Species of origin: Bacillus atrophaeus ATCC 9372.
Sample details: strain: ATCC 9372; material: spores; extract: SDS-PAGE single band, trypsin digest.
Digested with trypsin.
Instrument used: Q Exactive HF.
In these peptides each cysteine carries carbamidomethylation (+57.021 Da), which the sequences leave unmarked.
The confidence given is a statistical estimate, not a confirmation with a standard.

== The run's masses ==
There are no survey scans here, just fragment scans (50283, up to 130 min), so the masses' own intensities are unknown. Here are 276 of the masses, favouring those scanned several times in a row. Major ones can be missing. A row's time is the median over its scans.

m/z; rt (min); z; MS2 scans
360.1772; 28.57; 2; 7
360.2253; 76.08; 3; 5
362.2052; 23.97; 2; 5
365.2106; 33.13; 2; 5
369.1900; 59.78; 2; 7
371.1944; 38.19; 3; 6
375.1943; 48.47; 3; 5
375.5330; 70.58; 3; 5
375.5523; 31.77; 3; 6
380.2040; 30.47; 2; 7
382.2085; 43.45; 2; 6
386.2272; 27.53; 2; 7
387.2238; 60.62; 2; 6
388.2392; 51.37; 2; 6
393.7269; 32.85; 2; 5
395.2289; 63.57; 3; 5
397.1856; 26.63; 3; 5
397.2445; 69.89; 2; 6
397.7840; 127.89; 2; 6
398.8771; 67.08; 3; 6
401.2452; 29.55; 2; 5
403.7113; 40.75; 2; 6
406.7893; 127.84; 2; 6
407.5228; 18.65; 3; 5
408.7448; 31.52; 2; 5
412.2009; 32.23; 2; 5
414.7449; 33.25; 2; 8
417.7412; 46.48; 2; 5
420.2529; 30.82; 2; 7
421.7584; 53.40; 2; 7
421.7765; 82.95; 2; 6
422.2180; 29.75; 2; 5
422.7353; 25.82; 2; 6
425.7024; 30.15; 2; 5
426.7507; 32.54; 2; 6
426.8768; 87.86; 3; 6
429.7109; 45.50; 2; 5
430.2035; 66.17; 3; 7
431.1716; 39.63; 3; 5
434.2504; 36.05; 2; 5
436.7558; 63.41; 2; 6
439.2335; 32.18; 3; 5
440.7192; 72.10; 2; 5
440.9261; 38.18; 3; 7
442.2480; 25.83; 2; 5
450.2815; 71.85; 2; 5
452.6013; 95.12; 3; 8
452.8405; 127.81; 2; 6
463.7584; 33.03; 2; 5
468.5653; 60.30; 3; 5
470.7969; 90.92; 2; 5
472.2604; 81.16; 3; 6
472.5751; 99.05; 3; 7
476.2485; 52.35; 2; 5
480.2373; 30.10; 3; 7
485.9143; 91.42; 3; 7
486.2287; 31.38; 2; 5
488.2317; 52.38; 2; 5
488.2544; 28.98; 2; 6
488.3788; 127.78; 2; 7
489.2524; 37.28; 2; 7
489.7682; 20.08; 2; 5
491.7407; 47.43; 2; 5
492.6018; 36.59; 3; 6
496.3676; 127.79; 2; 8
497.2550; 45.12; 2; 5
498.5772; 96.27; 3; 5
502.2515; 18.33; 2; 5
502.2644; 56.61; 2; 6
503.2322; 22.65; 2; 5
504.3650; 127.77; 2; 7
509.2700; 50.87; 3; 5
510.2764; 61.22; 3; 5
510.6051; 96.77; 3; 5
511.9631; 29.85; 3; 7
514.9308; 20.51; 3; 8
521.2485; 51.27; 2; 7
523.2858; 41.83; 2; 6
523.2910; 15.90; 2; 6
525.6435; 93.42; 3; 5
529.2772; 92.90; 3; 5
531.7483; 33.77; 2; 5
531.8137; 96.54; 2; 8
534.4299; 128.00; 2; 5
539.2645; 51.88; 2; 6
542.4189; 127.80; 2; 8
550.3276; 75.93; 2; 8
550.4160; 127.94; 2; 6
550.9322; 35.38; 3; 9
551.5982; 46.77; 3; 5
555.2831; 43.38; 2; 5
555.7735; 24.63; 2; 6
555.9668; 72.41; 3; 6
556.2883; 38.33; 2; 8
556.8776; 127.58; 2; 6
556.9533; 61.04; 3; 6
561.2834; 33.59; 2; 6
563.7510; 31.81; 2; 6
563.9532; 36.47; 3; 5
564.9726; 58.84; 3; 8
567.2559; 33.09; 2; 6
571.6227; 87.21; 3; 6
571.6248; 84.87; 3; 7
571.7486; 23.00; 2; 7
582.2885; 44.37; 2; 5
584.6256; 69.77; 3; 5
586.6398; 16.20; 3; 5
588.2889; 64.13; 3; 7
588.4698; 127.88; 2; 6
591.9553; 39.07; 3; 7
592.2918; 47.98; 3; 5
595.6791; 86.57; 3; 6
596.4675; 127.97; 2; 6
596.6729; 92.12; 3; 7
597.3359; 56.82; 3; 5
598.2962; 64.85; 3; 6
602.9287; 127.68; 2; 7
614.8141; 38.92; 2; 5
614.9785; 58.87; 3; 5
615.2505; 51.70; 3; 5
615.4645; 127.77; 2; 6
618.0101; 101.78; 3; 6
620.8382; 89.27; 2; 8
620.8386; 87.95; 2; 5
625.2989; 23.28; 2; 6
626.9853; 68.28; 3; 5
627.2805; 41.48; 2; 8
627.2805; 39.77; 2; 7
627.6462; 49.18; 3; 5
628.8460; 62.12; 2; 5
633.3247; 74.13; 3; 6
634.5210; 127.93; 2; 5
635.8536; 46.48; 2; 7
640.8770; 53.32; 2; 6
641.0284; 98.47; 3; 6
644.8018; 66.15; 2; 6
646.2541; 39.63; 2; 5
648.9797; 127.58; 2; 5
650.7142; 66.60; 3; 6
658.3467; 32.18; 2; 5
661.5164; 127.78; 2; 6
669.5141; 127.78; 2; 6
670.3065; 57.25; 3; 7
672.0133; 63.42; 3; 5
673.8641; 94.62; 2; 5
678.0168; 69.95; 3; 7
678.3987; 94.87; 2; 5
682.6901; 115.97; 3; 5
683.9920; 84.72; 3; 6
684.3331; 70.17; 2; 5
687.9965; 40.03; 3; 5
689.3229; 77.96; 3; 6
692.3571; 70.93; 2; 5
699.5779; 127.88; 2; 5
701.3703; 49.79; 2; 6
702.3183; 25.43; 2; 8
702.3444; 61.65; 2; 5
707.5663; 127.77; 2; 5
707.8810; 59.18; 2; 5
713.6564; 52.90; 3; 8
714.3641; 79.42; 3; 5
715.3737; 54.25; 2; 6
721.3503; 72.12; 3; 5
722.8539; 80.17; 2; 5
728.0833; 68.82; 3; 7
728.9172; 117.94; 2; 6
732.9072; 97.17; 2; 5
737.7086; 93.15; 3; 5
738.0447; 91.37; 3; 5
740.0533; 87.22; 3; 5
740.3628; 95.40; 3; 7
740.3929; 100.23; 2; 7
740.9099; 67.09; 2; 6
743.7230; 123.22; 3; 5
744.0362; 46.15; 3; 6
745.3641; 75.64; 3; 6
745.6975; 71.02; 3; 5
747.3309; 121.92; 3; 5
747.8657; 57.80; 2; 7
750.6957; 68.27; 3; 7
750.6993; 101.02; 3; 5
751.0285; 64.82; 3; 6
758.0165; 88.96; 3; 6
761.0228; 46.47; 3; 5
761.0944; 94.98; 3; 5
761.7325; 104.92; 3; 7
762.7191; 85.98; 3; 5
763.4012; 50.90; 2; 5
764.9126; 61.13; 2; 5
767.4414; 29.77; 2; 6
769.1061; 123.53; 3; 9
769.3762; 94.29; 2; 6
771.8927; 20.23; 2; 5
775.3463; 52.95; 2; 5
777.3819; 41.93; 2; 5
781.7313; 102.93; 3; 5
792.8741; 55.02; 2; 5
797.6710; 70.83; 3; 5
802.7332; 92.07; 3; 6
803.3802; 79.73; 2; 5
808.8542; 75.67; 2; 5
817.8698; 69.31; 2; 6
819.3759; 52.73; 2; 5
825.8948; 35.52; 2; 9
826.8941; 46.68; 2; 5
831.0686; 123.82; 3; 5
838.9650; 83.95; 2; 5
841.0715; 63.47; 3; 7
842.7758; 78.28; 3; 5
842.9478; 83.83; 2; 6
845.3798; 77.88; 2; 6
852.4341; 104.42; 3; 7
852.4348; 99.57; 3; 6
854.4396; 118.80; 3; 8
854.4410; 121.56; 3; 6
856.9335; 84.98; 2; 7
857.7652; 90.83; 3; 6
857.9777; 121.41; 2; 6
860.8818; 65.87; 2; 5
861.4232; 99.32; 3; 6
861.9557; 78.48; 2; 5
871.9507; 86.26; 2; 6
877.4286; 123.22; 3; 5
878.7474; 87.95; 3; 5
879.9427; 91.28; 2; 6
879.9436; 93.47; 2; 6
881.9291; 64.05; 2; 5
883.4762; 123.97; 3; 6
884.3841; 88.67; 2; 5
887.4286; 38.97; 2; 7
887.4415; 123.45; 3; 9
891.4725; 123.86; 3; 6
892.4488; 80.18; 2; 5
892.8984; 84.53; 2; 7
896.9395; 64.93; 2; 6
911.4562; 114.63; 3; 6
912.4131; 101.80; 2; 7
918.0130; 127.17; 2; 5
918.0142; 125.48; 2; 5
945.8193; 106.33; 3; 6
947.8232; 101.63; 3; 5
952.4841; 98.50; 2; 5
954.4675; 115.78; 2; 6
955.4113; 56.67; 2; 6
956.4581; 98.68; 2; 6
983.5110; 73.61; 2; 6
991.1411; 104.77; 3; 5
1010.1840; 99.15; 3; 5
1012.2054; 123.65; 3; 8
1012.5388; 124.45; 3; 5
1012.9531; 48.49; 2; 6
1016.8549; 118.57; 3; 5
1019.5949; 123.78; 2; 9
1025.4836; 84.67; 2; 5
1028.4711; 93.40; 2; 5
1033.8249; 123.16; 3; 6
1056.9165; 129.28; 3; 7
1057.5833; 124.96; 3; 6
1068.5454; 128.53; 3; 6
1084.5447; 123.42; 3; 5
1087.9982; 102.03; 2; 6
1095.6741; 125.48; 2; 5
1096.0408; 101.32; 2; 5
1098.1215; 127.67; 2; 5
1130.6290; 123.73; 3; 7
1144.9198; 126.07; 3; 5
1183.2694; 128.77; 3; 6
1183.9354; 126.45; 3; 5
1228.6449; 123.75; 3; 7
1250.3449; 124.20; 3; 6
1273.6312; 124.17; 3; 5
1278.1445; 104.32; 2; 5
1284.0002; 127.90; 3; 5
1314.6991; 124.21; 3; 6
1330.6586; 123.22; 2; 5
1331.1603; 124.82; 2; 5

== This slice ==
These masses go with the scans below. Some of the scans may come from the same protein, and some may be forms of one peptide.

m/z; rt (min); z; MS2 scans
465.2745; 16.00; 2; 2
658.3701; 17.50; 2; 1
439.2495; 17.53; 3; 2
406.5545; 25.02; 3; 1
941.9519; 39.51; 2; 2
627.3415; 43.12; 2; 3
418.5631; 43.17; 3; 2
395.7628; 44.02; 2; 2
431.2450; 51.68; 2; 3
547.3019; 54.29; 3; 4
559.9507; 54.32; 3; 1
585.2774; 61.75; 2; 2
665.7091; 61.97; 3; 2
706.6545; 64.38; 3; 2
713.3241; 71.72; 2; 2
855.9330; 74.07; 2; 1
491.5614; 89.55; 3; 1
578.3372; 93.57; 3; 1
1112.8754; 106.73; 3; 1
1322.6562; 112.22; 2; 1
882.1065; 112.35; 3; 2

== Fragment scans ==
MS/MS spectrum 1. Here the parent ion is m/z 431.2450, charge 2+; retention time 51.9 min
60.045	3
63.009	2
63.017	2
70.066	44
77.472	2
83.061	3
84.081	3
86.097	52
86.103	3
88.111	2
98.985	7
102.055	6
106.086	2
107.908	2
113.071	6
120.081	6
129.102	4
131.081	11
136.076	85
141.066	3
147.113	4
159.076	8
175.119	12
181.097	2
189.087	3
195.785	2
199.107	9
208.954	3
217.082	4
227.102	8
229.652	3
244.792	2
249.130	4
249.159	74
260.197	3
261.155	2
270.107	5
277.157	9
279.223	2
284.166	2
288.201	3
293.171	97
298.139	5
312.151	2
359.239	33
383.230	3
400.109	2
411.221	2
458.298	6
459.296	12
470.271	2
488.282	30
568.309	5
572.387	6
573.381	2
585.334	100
Assigned peaks: 175.119: y1, 288.201: y2, 359.239: y3, 488.282: y4, 585.334: y5, 293.171: y5++, 277.157: b2, 470.271: y4-H2O, 568.309: y5-NH3, 284.166: y5-H2O++, 249.159: a2, 199.107: PE-CO internal, 227.102: PE internal, 298.139: PEA internal, 411.221: PEAI internal, 70.066: immonium P, 86.097: immonium L/I, 102.055: immonium E, 136.076: immonium Y
Best hit: LYPEAIR
Probability: 0.99
From: Spore membrane component (BATR1942_09340, A0ABM5LYI6)

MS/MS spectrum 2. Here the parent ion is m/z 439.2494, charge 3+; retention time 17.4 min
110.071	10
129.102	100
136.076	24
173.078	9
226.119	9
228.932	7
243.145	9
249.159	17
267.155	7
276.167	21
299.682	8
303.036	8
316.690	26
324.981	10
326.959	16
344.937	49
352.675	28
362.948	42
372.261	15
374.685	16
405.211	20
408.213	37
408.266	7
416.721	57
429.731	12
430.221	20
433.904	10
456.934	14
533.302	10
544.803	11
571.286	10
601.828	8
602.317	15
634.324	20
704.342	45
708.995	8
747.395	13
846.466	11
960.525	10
Assigned peaks: 276.167: y2, 405.211: y3, 533.302: y4, 267.155: y4++, 316.690: y5++, 747.395: y6, 846.466: y7, 960.525: y8, 544.803: y9++, 601.828: y10++
Best hit: LNKNVDVKETR
Probability: 0.99
From: Spore membrane component (BATR1942_09340, A0ABM5LYI6)

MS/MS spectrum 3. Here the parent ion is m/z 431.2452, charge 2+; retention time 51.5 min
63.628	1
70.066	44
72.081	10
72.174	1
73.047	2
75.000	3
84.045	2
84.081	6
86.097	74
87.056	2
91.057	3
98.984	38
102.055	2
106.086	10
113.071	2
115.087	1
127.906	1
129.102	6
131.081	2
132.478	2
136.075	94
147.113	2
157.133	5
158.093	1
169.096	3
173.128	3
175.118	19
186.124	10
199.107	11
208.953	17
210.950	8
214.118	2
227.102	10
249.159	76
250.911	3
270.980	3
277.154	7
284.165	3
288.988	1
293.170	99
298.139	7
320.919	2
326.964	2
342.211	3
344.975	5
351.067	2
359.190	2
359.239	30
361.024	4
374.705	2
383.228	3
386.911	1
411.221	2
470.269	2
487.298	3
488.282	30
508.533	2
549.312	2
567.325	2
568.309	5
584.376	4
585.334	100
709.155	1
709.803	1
Same precursor as scan 1 and at about the same time. The peaks in common include that scan's b2, y1, y3, y4, y5 and y5++.
Assigned peaks: 175.118: y1, 359.239: y3, 488.282: y4, 585.334: y5, 293.170: y5++, 374.705: y6++, 277.154: b2, 158.093: y1-NH3, 342.211: y3-NH3, 470.269: y4-H2O, 567.325: y5-H2O, 568.309: y5-NH3, 284.165: y5-H2O++, 249.159: a2, 199.107: PE-CO internal, 227.102: PE internal, 298.139: PEA internal, 411.221: PEAI internal, 70.066: immonium P, 84.045: immonium E-H2O, 86.097: immonium L/I, 102.055: immonium E, 136.075: immonium Y
Best hit: LYPEAIR
Probability: 0.99
From: Spore membrane component (BATR1942_09340, A0ABM5LYI6)

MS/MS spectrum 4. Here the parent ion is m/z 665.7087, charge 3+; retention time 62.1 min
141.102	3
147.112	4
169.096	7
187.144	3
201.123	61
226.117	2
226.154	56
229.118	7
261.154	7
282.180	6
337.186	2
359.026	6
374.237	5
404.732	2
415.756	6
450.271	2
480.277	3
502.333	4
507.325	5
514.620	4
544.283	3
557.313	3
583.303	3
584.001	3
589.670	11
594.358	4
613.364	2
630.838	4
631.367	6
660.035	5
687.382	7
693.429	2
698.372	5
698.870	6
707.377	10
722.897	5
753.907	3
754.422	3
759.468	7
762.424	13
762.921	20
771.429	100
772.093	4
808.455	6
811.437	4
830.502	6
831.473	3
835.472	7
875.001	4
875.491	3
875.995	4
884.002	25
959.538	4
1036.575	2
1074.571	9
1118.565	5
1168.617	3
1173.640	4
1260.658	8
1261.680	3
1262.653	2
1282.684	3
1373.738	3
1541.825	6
Assigned peaks: 147.112: y1, 261.154: y2, 374.237: y3, 502.333: y4, 631.367: y5, 759.468: y6, 830.502: y7, 415.756: y7++, 959.538: y8, 480.277: y8++, 1074.571: y9, 1173.640: y10, 1260.658: y11, 630.838: y11++, 1373.738: y12, 687.382: y12++, 722.897: y13++, 1541.825: y14, 771.429: y14++, 835.472: y15++, 884.002: y16++, 589.670: y16+++, 229.118: b2, 1036.575: b10, 583.303: b11++, 811.437: b15++, 613.364: y5-H2O, 762.424: y14-H2O++, 762.921: y14-NH3++, 875.001: y16-H2O++, 875.491: y16-NH3++, 201.123: a2, 660.035: prec-NH3+++, 141.102: PA-CO internal, 169.096: PA internal, 226.154: PK internal, 282.180: PAL internal, 507.325: PKPAL internal, 594.358: PKPALS internal, 875.995: y16-NH3++ iso1
Best hit: DIPKPALSVDEAKEKLNK
Probability: 0.99
From: Spore membrane component (BATR1942_09340, A0ABM5LYI6)

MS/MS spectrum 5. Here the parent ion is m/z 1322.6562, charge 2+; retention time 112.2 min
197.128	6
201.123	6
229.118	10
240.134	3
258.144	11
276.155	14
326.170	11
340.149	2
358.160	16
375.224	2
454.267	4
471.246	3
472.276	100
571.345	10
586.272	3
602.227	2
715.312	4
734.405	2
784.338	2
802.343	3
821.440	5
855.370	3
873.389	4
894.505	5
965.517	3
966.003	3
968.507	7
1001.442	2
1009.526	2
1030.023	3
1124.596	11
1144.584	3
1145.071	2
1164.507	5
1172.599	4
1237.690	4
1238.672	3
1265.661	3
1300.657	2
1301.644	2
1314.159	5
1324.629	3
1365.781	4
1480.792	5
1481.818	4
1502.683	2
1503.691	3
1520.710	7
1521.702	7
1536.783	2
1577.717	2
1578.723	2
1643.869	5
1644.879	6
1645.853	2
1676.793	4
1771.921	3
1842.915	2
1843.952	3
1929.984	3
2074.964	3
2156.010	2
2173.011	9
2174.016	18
Assigned peaks: 276.155: y2, 375.224: y3, 472.276: y4, 571.345: y5, 734.405: y6, 821.440: y7, 968.507: y8, 1124.596: y10, 1237.690: y11, 1365.781: y12, 1480.792: y13, 1643.869: y14, 1771.921: y15, 1929.984: y17, 1030.023: y18++, 229.118: b2, 358.160: b3, 471.246: b4, 586.272: b5, 715.312: b6, 802.343: b7, 873.389: b8, 1001.442: b9, 1164.507: b10, 1520.710: b13, 1577.717: b14, 1676.793: b15, 2173.011: b19, 258.144: y2-H2O, 454.267: y4-H2O, 340.149: b3-H2O, 784.338: b7-H2O, 855.370: b8-H2O, 1502.683: b13-H2O, 1503.691: b13-NH3, 2156.010: b19-NH3, 201.123: a2, 1314.159: prec-NH3++, 197.128: VP internal, 326.170: PVE internal, 1521.702: b13 iso1, 1578.723: b14 iso1, 1644.879: y14 iso1, 2174.016: b19 iso1
Best hit: DLEIDESAQYDKIGVFSYVPVEK
Probability: 0.99
From: Spore membrane component (BATR1942_09340, A0ABM5LYI6)

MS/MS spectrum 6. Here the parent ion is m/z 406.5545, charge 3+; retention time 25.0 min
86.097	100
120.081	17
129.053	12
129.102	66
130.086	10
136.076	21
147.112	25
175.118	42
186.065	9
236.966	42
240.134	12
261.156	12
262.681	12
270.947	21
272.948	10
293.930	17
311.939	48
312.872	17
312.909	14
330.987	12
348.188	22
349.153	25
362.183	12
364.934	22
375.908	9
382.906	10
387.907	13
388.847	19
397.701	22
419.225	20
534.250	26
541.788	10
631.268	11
Assigned peaks: 147.112: y1, 261.156: y2, 348.188: y3, 419.225: y4, 534.250: y5, 129.102: y1-H2O, 130.086: y1-NH3, 631.268: y6-NH3, 240.134: b2-NH3, 86.097: immonium L/I
Best hit: QKISLNDASNK
Probability: 0.99
From: Spore membrane component (BATR1942_09340, A0ABM5LYI6)

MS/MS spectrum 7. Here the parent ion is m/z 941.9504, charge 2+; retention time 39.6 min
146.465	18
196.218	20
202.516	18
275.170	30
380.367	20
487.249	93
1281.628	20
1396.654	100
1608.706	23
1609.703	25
Assigned peaks: 275.170: y2, 487.249: y4, 1281.628: b11, 1396.654: b12, 1608.706: b14, 1609.703: b14 iso1
Best hit: TNRDVYSVSMKDPDQK
Probability: 0.60
From: Spore membrane component (BATR1942_09340, A0ABM5LYI6), if the peptide is right

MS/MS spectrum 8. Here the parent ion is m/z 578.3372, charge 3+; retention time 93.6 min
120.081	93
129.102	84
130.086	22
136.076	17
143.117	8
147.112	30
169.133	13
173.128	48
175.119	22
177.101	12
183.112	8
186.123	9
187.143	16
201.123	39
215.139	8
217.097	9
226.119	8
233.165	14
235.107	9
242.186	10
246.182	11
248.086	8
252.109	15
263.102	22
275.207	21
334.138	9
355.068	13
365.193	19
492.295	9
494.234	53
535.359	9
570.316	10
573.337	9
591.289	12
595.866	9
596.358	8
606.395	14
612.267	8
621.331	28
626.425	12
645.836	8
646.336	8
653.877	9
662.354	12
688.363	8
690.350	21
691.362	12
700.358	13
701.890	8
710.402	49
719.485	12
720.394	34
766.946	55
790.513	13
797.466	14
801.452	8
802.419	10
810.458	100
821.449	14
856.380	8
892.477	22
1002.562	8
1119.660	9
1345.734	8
Assigned peaks: 147.112: y1, 275.207: y2, 535.359: y4, 606.395: y5, 719.485: y6, 790.513: y7, 595.866: y11++, 710.402: y13++, 766.946: y14++, 810.458: y15++, 201.123: b2, 129.102: y1-H2O, 130.086: y1-NH3, 701.890: y13-NH3++, 801.452: y15-H2O++, 183.112: b2-H2O, 173.128: a2, 242.186: LK internal, 120.081: immonium F
Best hit: ISLNDASNKALAFLKK
Probability: 0.99
From: Spore membrane component (BATR1942_09340, A0ABM5LYI6)

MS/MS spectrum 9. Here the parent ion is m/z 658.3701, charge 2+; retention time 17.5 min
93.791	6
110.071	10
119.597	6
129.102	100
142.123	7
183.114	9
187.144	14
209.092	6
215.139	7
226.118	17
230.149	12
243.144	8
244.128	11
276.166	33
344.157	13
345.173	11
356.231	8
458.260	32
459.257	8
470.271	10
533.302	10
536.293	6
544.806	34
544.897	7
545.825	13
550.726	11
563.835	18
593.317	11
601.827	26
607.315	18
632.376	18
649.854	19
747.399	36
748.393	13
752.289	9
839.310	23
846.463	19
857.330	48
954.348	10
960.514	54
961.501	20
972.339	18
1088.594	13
The same neutral mass as scan 2, in a different charge state and at about the same time. Shared peaks include scan 2's y2, y4, y6, y7, y8, y9++ and y10++.
Assigned peaks: 276.166: y2, 533.302: y4, 632.376: y5, 747.399: y6, 846.463: y7, 960.514: y8, 1088.594: y9, 544.806: y9++, 601.827: y10++, 356.231: b3, 470.271: b4, 536.293: y9-NH3++, 593.317: y10-NH3++, 649.854: prec-NH3++, 458.260: VKET internal
Best hit: LNKNVDVKETR
Probability: 0.99
From: Spore membrane component (BATR1942_09340, A0ABM5LYI6)

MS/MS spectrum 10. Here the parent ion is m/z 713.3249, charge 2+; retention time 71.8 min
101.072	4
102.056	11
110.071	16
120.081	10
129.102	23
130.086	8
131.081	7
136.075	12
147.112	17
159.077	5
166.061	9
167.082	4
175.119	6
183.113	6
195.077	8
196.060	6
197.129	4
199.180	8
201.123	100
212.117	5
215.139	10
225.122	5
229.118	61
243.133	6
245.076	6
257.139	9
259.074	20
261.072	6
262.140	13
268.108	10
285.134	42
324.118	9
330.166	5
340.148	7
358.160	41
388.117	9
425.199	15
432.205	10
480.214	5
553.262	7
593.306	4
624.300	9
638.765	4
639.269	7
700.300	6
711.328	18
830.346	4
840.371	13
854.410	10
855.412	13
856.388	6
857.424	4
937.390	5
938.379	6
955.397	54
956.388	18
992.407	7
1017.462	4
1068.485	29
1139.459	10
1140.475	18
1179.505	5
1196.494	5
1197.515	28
Against scan 5, this peptide measures about 1218.66 Da lighter. The peaks in common include scan 5's b2 and b3. Moved by the same mass: that scan's y12 to 147.112 (y1 here), y14 to 425.199 (y3 here), y15 to 553.262 (y4 here), y17 to 711.328 (y6 here).
Assigned peaks: 147.112: y1, 262.140: y2, 425.199: y3, 553.262: y4, 624.300: y5, 711.328: y6, 840.371: y7, 955.397: y8, 1068.485: y9, 1197.515: y10, 229.118: b2, 358.160: b3, 129.102: y1-H2O, 130.086: y1-NH3, 937.390: y8-H2O, 938.379: y8-NH3, 1179.505: y10-H2O, 340.148: b3-H2O, 201.123: a2, 330.166: a3, 131.081: SA-CO internal, 159.077: SA internal, 215.139: LE-CO internal, 225.122: LE-H2O internal, 243.133: LE internal, 245.076: DE internal, 101.072: immonium Q, 102.056: immonium E, 136.075: immonium Y
Best hit: DLEIDESAQYDK
Probability: 0.99
From: Spore membrane component (BATR1942_09340, A0ABM5LYI6)

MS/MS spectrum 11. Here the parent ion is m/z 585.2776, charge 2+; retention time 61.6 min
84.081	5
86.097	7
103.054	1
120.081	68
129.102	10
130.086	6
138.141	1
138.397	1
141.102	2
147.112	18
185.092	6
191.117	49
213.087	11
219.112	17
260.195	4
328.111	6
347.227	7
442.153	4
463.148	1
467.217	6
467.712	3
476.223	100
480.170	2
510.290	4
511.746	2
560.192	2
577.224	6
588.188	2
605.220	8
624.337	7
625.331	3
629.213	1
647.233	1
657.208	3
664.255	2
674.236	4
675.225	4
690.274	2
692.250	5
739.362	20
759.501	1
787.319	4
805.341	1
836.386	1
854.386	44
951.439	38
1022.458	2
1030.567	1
Assigned peaks: 147.112: y1, 260.195: y2, 347.227: y3, 510.290: y4, 624.337: y5, 739.362: y6, 854.386: y7, 951.439: y8, 476.223: y8++, 511.746: y9++, 219.112: b2, 129.102: y1-H2O, 130.086: y1-NH3, 836.386: y7-H2O, 467.217: y8-H2O++, 467.712: y8-NH3++, 191.117: a2, 185.092: PD-CO internal, 213.087: PD internal, 328.111: PDD internal, 442.153: PDDN internal, 480.170: DNYS internal, 605.220: PDDNY internal, 692.250: PDDNYS internal, 84.081: immonium K-NH3, 86.097: immonium L/I, 120.081: immonium F
Best hit: FAPDDNYSIK
Probability: 0.99
From: Spore membrane component (BATR1942_09340, A0ABM5LYI6)

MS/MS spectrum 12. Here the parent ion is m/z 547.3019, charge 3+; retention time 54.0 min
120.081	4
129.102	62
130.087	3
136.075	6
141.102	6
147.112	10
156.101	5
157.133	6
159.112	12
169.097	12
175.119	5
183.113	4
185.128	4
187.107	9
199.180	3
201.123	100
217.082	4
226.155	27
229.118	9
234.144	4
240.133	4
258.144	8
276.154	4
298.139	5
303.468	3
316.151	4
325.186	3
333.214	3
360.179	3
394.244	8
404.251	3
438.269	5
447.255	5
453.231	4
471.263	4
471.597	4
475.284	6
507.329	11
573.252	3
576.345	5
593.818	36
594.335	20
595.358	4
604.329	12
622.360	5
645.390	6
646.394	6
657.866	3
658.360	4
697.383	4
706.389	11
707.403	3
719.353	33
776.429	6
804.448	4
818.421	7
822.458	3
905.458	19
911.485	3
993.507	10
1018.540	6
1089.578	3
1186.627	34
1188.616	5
Compared with scan 4, this peptide measures about 355.22 Da lighter. Recurring here: that scan's b2 and y1. Shifted by that mass: scan 4's y5 to 276.154 (y2 here), y6 to 404.251 (y3 here), y7 to 475.284 (y4 here), y8 to 604.329 (y5 here), y9 to 719.353 (y6 here).
Assigned peaks: 147.112: y1, 276.154: y2, 404.251: y3, 475.284: y4, 604.329: y5, 719.353: y6, 360.179: y6++, 818.421: y7, 905.458: y8, 453.231: y8++, 1018.540: y9, 1089.578: y10, 1186.627: y11, 593.818: y11++, 657.866: y12++, 706.389: y13++, 471.263: y13+++, 229.118: b2, 622.360: b6, 822.458: b8, 129.102: y1-H2O, 130.087: y1-NH3, 258.144: y2-H2O, 697.383: y13-H2O++, 804.448: b8-H2O, 201.123: a2, 141.102: PA-CO internal, 157.133: AL-CO internal, 159.112: SV-CO internal, 169.097: PA internal, 185.128: AL internal, 187.107: SV internal, 226.155: PK internal, 394.244: PKPA internal, 507.329: PKPAL internal, 471.597: y13+++ iso1
Best hit: DIPKPALSVDEAKEK
Probability: 0.99
From: Spore membrane component (BATR1942_09340, A0ABM5LYI6)

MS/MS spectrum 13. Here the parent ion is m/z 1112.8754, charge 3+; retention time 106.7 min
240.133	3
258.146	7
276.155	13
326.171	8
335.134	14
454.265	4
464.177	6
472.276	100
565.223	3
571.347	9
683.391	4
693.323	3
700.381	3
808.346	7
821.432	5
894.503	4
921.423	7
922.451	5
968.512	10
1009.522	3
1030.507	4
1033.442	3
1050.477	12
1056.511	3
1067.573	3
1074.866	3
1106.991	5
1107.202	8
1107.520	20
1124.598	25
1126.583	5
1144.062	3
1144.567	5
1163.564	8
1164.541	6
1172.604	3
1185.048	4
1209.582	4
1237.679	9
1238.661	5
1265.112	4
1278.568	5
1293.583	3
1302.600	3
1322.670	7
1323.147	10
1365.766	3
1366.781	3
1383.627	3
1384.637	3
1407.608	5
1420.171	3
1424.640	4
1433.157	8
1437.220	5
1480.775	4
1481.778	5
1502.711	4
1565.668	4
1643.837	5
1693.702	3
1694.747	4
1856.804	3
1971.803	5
Against scan 5, this peptide measures about 692.31 Da heavier. Shared peaks include scan 5's y5, y7, y8, y10, y11, y12, y13 and y14. Moved by the same mass: scan 5's b2 to 921.423 (b8 here), b3 to 1050.477 (b9 here), b4 to 1163.564 (b10 here), b5 to 1278.568 (b11 here), b6 to 1407.608 (b12 here).
Assigned peaks: 276.155: y2, 472.276: y4, 571.347: y5, 821.432: y7, 968.512: y8, 1067.573: y9, 1124.598: y10, 1237.679: y11, 1365.766: y12, 683.391: y12++, 1480.775: y13, 1643.837: y14, 1144.062: y20++, 1322.670: y23++, 1437.220: y25++, 335.134: b3, 464.177: b4, 565.223: b5, 693.323: b6, 808.346: b7, 921.423: b8, 1050.477: b9, 1163.564: b10, 1278.568: b11, 1407.608: b12, 1565.668: b14, 1856.804: b16, 1185.048: b21++, 1383.627: b24++, 1433.157: b25++, 258.146: y2-H2O, 454.265: y4-H2O, 1033.442: b9-NH3, 1293.583: b23-NH3++, 1424.640: b25-NH3++, 1107.202: prec-NH3+++, 326.171: PVE internal, 1144.567: y20++ iso1, 1481.778: y13 iso1
Best hit: NGYETKDLEIDESAQYDKIGVFSYVPVEK
Probability: 0.99
From: Spore membrane component (BATR1942_09340, A0ABM5LYI6)

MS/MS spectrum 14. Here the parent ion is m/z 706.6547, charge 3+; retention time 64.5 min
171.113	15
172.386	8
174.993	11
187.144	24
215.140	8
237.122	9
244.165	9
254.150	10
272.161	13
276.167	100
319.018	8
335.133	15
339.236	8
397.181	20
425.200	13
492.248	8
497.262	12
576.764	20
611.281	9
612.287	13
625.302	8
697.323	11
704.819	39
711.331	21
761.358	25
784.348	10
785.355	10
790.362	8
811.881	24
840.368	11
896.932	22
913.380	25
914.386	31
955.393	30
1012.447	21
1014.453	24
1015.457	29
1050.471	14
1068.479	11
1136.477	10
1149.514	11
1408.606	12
Compared with scan 10, this peptide measures about 692.31 Da heavier. Recurring here: scan 10's y3, y6, y7, y8 and y9. Moved by the same mass: that scan's b3 to 1050.471 (b9 here).
Assigned peaks: 425.200: y3, 711.331: y6, 840.368: y7, 955.393: y8, 1068.479: y9, 335.133: b3, 1050.471: b9, 1408.606: y12-NH3
Best hit: NGYETKDLEIDESAQYDK
Probability: 0.90
From: Spore membrane component (BATR1942_09340, A0ABM5LYI6)

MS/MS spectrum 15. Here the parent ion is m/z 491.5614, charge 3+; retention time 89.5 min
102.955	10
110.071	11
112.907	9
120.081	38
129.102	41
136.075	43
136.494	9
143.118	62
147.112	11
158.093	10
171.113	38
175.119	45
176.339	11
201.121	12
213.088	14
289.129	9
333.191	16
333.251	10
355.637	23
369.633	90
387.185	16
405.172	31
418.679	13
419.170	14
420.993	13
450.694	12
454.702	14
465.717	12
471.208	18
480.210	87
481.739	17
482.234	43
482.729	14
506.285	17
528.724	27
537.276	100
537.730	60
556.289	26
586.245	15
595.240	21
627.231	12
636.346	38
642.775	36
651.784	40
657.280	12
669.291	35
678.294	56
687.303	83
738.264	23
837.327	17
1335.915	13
Assigned peaks: 175.119: y1, 333.191: y3, 537.276: y5, 636.346: y6, 480.210: y9++, 537.730: y10++, 595.240: y11++, 651.784: y12++, 687.303: y13++, 171.113: b2, 738.264: b7, 837.327: b8, 158.093: y1-NH3, 471.208: y9-H2O++, 528.724: y10-H2O++, 642.775: y12-H2O++, 678.294: y13-H2O++, 143.118: a2, 120.081: immonium F
Best hit: VALDDGEVVGFSAR with a calcium ion in place of two protons (+37.947 Da); the site is not settled
Probability: 0.90
From: Spore membrane component (BATR1942_09340, A0ABM5LYI6)

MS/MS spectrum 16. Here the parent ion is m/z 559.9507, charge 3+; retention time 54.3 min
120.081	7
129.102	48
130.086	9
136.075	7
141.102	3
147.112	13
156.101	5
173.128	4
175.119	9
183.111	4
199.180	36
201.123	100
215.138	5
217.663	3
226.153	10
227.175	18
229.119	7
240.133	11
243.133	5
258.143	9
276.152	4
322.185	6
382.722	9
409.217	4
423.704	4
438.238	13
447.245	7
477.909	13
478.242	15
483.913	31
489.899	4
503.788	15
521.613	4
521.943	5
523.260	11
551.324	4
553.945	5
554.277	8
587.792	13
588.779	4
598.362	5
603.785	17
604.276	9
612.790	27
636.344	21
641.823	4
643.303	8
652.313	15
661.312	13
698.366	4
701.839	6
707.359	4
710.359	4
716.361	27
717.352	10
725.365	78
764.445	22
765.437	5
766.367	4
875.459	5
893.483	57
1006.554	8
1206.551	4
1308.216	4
Assigned peaks: 147.112: y1, 276.152: y2, 612.790: y11++, 725.365: y13++, 483.913: y13+++, 229.119: b2, 551.324: b5, 701.839: b13++, 766.367: b14++, 129.102: y1-H2O, 130.086: y1-NH3, 258.143: y2-H2O, 1206.551: y11-H2O, 603.785: y11-H2O++, 604.276: y11-NH3++, 716.361: y13-H2O++, 201.123: a2, 553.945: prec-H2O+++, 554.277: prec-NH3+++
Best hit: DIPKPALSVDEAKEK with a calcium ion in place of two protons (+37.947 Da) (unlocalised)
Probability: 0.40
From: Spore membrane component (BATR1942_09340, A0ABM5LYI6), if the peptide is right

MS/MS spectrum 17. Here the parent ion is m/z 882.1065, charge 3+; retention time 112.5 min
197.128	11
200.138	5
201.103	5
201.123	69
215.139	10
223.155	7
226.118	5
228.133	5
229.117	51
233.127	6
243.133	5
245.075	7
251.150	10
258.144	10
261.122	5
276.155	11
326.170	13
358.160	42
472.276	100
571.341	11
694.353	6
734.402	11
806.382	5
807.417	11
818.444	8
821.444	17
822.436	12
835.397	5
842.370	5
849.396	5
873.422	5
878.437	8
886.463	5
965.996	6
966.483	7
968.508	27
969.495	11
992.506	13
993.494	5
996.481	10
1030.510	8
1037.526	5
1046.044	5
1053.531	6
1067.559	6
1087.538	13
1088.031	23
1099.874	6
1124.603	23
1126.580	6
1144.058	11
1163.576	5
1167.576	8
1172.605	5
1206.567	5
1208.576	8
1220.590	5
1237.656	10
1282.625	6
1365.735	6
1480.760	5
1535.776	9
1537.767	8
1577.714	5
Same neutral mass as scan 5, at another charge and at about the same time. Recurring here: that scan's b14, y2, y4, y5, y6, y7, y8 and y10.
Assigned peaks: 276.155: y2, 472.276: y4, 571.341: y5, 734.402: y6, 821.444: y7, 968.508: y8, 1067.559: y9, 1124.603: y10, 822.436: y14++, 886.463: y15++, 1087.538: y19++, 1144.058: y20++, 1208.576: y21++, 229.117: b2, 358.160: b3, 1577.714: b14, 258.144: y2-H2O, 201.123: a2, 197.128: VP internal, 215.139: LE-CO internal, 243.133: LE internal, 245.075: DE internal, 326.170: PVE internal, 1088.031: y19++ iso1
Best hit: DLEIDESAQYDKIGVFSYVPVEK
Probability: 0.99
From: Spore membrane component (BATR1942_09340, A0ABM5LYI6)

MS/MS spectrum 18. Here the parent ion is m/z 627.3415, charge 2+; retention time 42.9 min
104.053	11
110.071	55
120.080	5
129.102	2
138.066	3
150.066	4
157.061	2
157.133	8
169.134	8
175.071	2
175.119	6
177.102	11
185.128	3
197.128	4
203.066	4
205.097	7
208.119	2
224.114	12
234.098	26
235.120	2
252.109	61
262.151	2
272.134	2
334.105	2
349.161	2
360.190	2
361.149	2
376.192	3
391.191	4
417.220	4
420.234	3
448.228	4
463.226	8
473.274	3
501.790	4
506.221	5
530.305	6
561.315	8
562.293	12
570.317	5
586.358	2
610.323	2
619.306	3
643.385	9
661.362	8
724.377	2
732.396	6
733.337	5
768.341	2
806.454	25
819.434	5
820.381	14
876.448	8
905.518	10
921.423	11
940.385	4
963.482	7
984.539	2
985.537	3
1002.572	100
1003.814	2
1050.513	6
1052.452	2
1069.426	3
Assigned peaks: 175.119: y1, 417.220: y3, 530.305: y4, 643.385: y5, 806.454: y6, 905.518: y7, 1002.572: y8, 501.790: y8++, 570.317: y9++, 252.109: b3, 349.161: b4, 448.228: b5, 724.377: b7, 272.134: y2-NH3, 985.537: y8-NH3, 234.098: b3-H2O, 224.114: a3, 420.234: a5, 169.134: PV-CO internal, 197.128: PV internal, 235.120: HP internal, 360.190: PVY internal, 473.274: PVYL internal, 586.358: PVYLI internal, 110.071: immonium H
Best hit: GGHPVYLIQNR
Probability: 0.99
From: Spore membrane component (BATR1942_09340, A0ABM5LYI6)
Likely also present: SDMTSNLDESR/2 at m/z 627.76, with 203.066: b2, 262.151: y2, 334.105: b3, 391.191: y3, 506.221: y4, 619.306: y5, 820.381: y7, 921.423: y8

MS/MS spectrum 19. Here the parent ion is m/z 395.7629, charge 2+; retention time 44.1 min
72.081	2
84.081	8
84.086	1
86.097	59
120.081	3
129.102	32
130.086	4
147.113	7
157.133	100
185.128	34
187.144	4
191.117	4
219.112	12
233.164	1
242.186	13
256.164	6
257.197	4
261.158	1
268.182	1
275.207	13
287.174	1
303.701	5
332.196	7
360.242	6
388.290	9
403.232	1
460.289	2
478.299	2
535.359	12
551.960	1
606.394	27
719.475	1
Compared with scan 8, this peptide measures about 942.48 Da lighter. The peaks in common include that scan's y1, y2, y4, y5 and y6.
Assigned peaks: 147.113: y1, 275.207: y2, 388.290: y3, 535.359: y4, 268.182: y4++, 606.394: y5, 303.701: y5++, 719.475: y6, 360.242: y6++, 185.128: b2, 256.164: b3, 403.232: b4, 129.102: y1-H2O, 130.086: y1-NH3, 257.197: y2-H2O, 157.133: a2, 191.117: AF-CO internal, 219.112: AF internal, 233.164: FL-CO internal, 242.186: LK internal, 261.158: FL internal, 332.196: LAF internal, 460.289: AFLK internal, 84.081: immonium K-NH3, 86.097: immonium L/I, 120.081: immonium F
Best hit: ALAFLKK
Probability: 0.99
From: Spore membrane component (BATR1942_09340, A0ABM5LYI6)

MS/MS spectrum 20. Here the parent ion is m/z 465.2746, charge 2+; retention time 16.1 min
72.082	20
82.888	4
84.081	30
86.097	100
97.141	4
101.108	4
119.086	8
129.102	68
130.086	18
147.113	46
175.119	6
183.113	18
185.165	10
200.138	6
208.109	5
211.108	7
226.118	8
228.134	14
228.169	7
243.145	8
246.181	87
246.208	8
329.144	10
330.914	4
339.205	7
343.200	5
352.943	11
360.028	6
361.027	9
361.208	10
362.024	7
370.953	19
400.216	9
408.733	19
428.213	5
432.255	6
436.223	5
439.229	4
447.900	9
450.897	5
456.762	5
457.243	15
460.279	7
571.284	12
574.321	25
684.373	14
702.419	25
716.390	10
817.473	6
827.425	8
Relative to scan 9, this peptide measures about 386.19 Da lighter. Moved by the same mass: that scan's y4 to 147.113 (y1 here), y5 to 246.181 (y2 here), y6 to 361.208 (y3 here), y7 to 460.279 (y4 here), y8 to 574.321 (y5 here).
Assigned peaks: 147.113: y1, 246.181: y2, 361.208: y3, 460.279: y4, 574.321: y5, 702.419: y6, 408.733: y7++, 228.134: b2, 684.373: b6, 129.102: y1-H2O, 130.086: y1-NH3, 228.169: y2-H2O, 343.200: y3-H2O, 400.216: y7-NH3++, 211.108: b2-NH3, 339.205: b3-NH3, 200.138: a2, 456.762: prec-NH3++, 243.145: NK internal, 329.144: NVD internal, 428.213: NVDV internal, 457.243: KNVD internal, 72.082: immonium V, 84.081: immonium K-NH3, 86.097: immonium L/I, 101.108: immonium K
Best hit: LNKNVDVK
Probability: 0.99
From: Spore membrane component (BATR1942_09340, A0ABM5LYI6)

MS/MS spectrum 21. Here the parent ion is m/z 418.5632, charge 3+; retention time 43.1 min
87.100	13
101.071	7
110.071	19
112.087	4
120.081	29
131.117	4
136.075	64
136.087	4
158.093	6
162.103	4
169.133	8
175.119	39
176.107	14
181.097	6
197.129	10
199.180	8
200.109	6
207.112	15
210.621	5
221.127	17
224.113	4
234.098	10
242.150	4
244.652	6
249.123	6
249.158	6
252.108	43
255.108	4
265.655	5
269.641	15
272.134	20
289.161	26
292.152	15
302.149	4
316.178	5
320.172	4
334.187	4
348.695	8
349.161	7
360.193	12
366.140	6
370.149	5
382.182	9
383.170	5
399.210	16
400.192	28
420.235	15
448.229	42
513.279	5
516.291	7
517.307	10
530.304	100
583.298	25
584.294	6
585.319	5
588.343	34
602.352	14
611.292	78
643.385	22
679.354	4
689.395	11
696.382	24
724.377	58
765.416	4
Same neutral mass as scan 18, in a different charge state and at about the same time. Shared peaks include that scan's b3, b4, b5, b7, y1, y4 and y5.
Assigned peaks: 175.119: y1, 289.161: y2, 530.304: y4, 265.655: y4++, 643.385: y5, 252.108: b3, 349.161: b4, 448.229: b5, 611.292: b6, 724.377: b7, 158.093: y1-NH3, 272.134: y2-NH3, 399.210: y3-H2O, 400.192: y3-NH3, 513.279: y4-NH3, 234.098: b3-H2O, 224.113: a3, 420.235: a5, 583.298: a6, 696.382: a7, 169.133: PV-CO internal, 197.129: PV internal, 242.150: IQ internal, 334.187: HPV internal, 360.193: PVY internal, 101.071: immonium Q, 110.071: immonium H, 112.087: immonium R-NH3, 136.075: immonium Y
Best hit: GGHPVYLIQNR
Probability: 0.99
From: Spore membrane component (BATR1942_09340, A0ABM5LYI6)

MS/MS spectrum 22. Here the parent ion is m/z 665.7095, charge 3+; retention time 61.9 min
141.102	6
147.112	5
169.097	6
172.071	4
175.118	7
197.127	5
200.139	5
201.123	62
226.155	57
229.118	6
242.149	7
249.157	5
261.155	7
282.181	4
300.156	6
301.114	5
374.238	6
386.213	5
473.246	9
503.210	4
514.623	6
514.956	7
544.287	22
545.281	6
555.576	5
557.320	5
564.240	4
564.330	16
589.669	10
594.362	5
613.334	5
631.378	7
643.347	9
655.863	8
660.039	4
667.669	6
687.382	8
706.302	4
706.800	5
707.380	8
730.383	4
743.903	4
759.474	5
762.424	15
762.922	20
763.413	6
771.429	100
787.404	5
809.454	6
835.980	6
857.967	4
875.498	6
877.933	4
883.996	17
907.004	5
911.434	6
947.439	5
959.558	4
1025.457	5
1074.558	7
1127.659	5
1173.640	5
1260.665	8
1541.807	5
The same precursor as scan 4 and at about the same time. Shared peaks include scan 4's y8, y9, y10, y11, y12++, y14++, y16++ and y16+++.
Assigned peaks: 147.112: y1, 261.155: y2, 374.238: y3, 631.378: y5, 759.474: y6, 959.558: y8, 1074.558: y9, 1173.640: y10, 1260.665: y11, 687.382: y12++, 771.429: y14++, 557.320: y15+++, 883.996: y16++, 589.669: y16+++, 229.118: b2, 762.424: y14-H2O++, 762.922: y14-NH3++, 875.498: y16-NH3++, 201.123: a2, 660.039: prec-NH3+++, 141.102: PA-CO internal, 169.097: PA internal, 200.139: AK internal, 226.155: PK internal, 282.181: PAL internal, 594.362: PKPALS internal
Best hit: DIPKPALSVDEAKEKLNK
Probability: 0.99
From: Spore membrane component (BATR1942_09340, A0ABM5LYI6)

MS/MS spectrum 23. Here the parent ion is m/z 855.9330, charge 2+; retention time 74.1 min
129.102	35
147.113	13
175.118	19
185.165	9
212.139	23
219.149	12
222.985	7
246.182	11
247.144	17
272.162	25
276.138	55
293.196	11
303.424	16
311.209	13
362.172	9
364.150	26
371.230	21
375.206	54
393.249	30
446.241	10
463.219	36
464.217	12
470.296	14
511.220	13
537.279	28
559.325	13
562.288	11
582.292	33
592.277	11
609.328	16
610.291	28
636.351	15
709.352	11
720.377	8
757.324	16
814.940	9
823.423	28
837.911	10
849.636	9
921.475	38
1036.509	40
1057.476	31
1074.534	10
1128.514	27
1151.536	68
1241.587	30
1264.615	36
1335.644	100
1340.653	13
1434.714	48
Assigned peaks: 175.118: y1, 537.279: y5, 636.351: y6, 921.475: y9, 1036.509: y10, 1151.536: y11, 1264.615: y12, 1335.644: y13, 1434.714: y14, 276.138: b2, 375.206: b3, 446.241: b4, 559.325: b5, 1074.534: b10, 709.352: y14-NH3++, 212.139: b2-CH4SO, 311.209: b3-CH4SO, 1057.476: b10-NH3
Best hit: M[Oxidation]KVALDDGEVVGFSAR isolated at M+1
Probability: 0.99
From: Spore membrane component (BATR1942_09340, A0ABM5LYI6)

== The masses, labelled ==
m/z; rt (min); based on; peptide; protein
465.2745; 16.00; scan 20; LNKNVDVK; Spore membrane component (A0ABM5LYI6)
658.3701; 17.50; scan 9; LNKNVDVKETR; Spore membrane component (A0ABM5LYI6)
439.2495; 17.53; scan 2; LNKNVDVKETR; Spore membrane component (A0ABM5LYI6)
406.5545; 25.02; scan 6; QKISLNDASNK; Spore membrane component (A0ABM5LYI6)
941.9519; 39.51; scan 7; TNRDVYSVSMKDPDQK (uncertain); Spore membrane component (A0ABM5LYI6), if the peptide is right
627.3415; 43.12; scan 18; GGHPVYLIQNR; Spore membrane component (A0ABM5LYI6)
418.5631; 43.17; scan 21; GGHPVYLIQNR; Spore membrane component (A0ABM5LYI6)
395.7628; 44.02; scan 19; ALAFLKK; Spore membrane component (A0ABM5LYI6)
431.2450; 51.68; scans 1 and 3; LYPEAIR; Spore membrane component (A0ABM5LYI6)
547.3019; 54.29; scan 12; DIPKPALSVDEAKEK; Spore membrane component (A0ABM5LYI6)
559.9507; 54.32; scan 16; DIPKPALSVDEAKEK with a calcium ion in place of two protons (+37.947 Da) (unlocalised) (only a guess); Spore membrane component (A0ABM5LYI6), if the peptide is right
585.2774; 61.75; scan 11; FAPDDNYSIK; Spore membrane component (A0ABM5LYI6)
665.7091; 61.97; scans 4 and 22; DIPKPALSVDEAKEKLNK; Spore membrane component (A0ABM5LYI6)
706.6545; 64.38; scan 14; NGYETKDLEIDESAQYDK; Spore membrane component (A0ABM5LYI6)
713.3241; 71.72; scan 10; DLEIDESAQYDK; Spore membrane component (A0ABM5LYI6)
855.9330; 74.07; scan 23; M[Oxidation]KVALDDGEVVGFSAR isolated at M+1; Spore membrane component (A0ABM5LYI6)
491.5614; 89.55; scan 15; VALDDGEVVGFSAR with a calcium ion in place of two protons (+37.947 Da) (unlocalised); Spore membrane component (A0ABM5LYI6)
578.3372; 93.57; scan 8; ISLNDASNKALAFLKK; Spore membrane component (A0ABM5LYI6)
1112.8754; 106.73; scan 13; NGYETKDLEIDESAQYDKIGVFSYVPVEK; Spore membrane component (A0ABM5LYI6)
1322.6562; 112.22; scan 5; DLEIDESAQYDKIGVFSYVPVEK; Spore membrane component (A0ABM5LYI6)
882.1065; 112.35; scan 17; DLEIDESAQYDKIGVFSYVPVEK; Spore membrane component (A0ABM5LYI6)

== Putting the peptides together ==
- Scans 1, 2, 3, 4, 5, 6, 8, 9, 10, 11, 12, 13, 14, 15, 17, 18, 19, 20, 21, 22 and 23: 16 peptides of Spore membrane component (BATR1942_09340, A0ABM5LYI6). These scans cover residues 231-240, 274-284, 289-335, 339-361 and 371-396 of its 449 residues. Scans 7 and 16 may belong here too.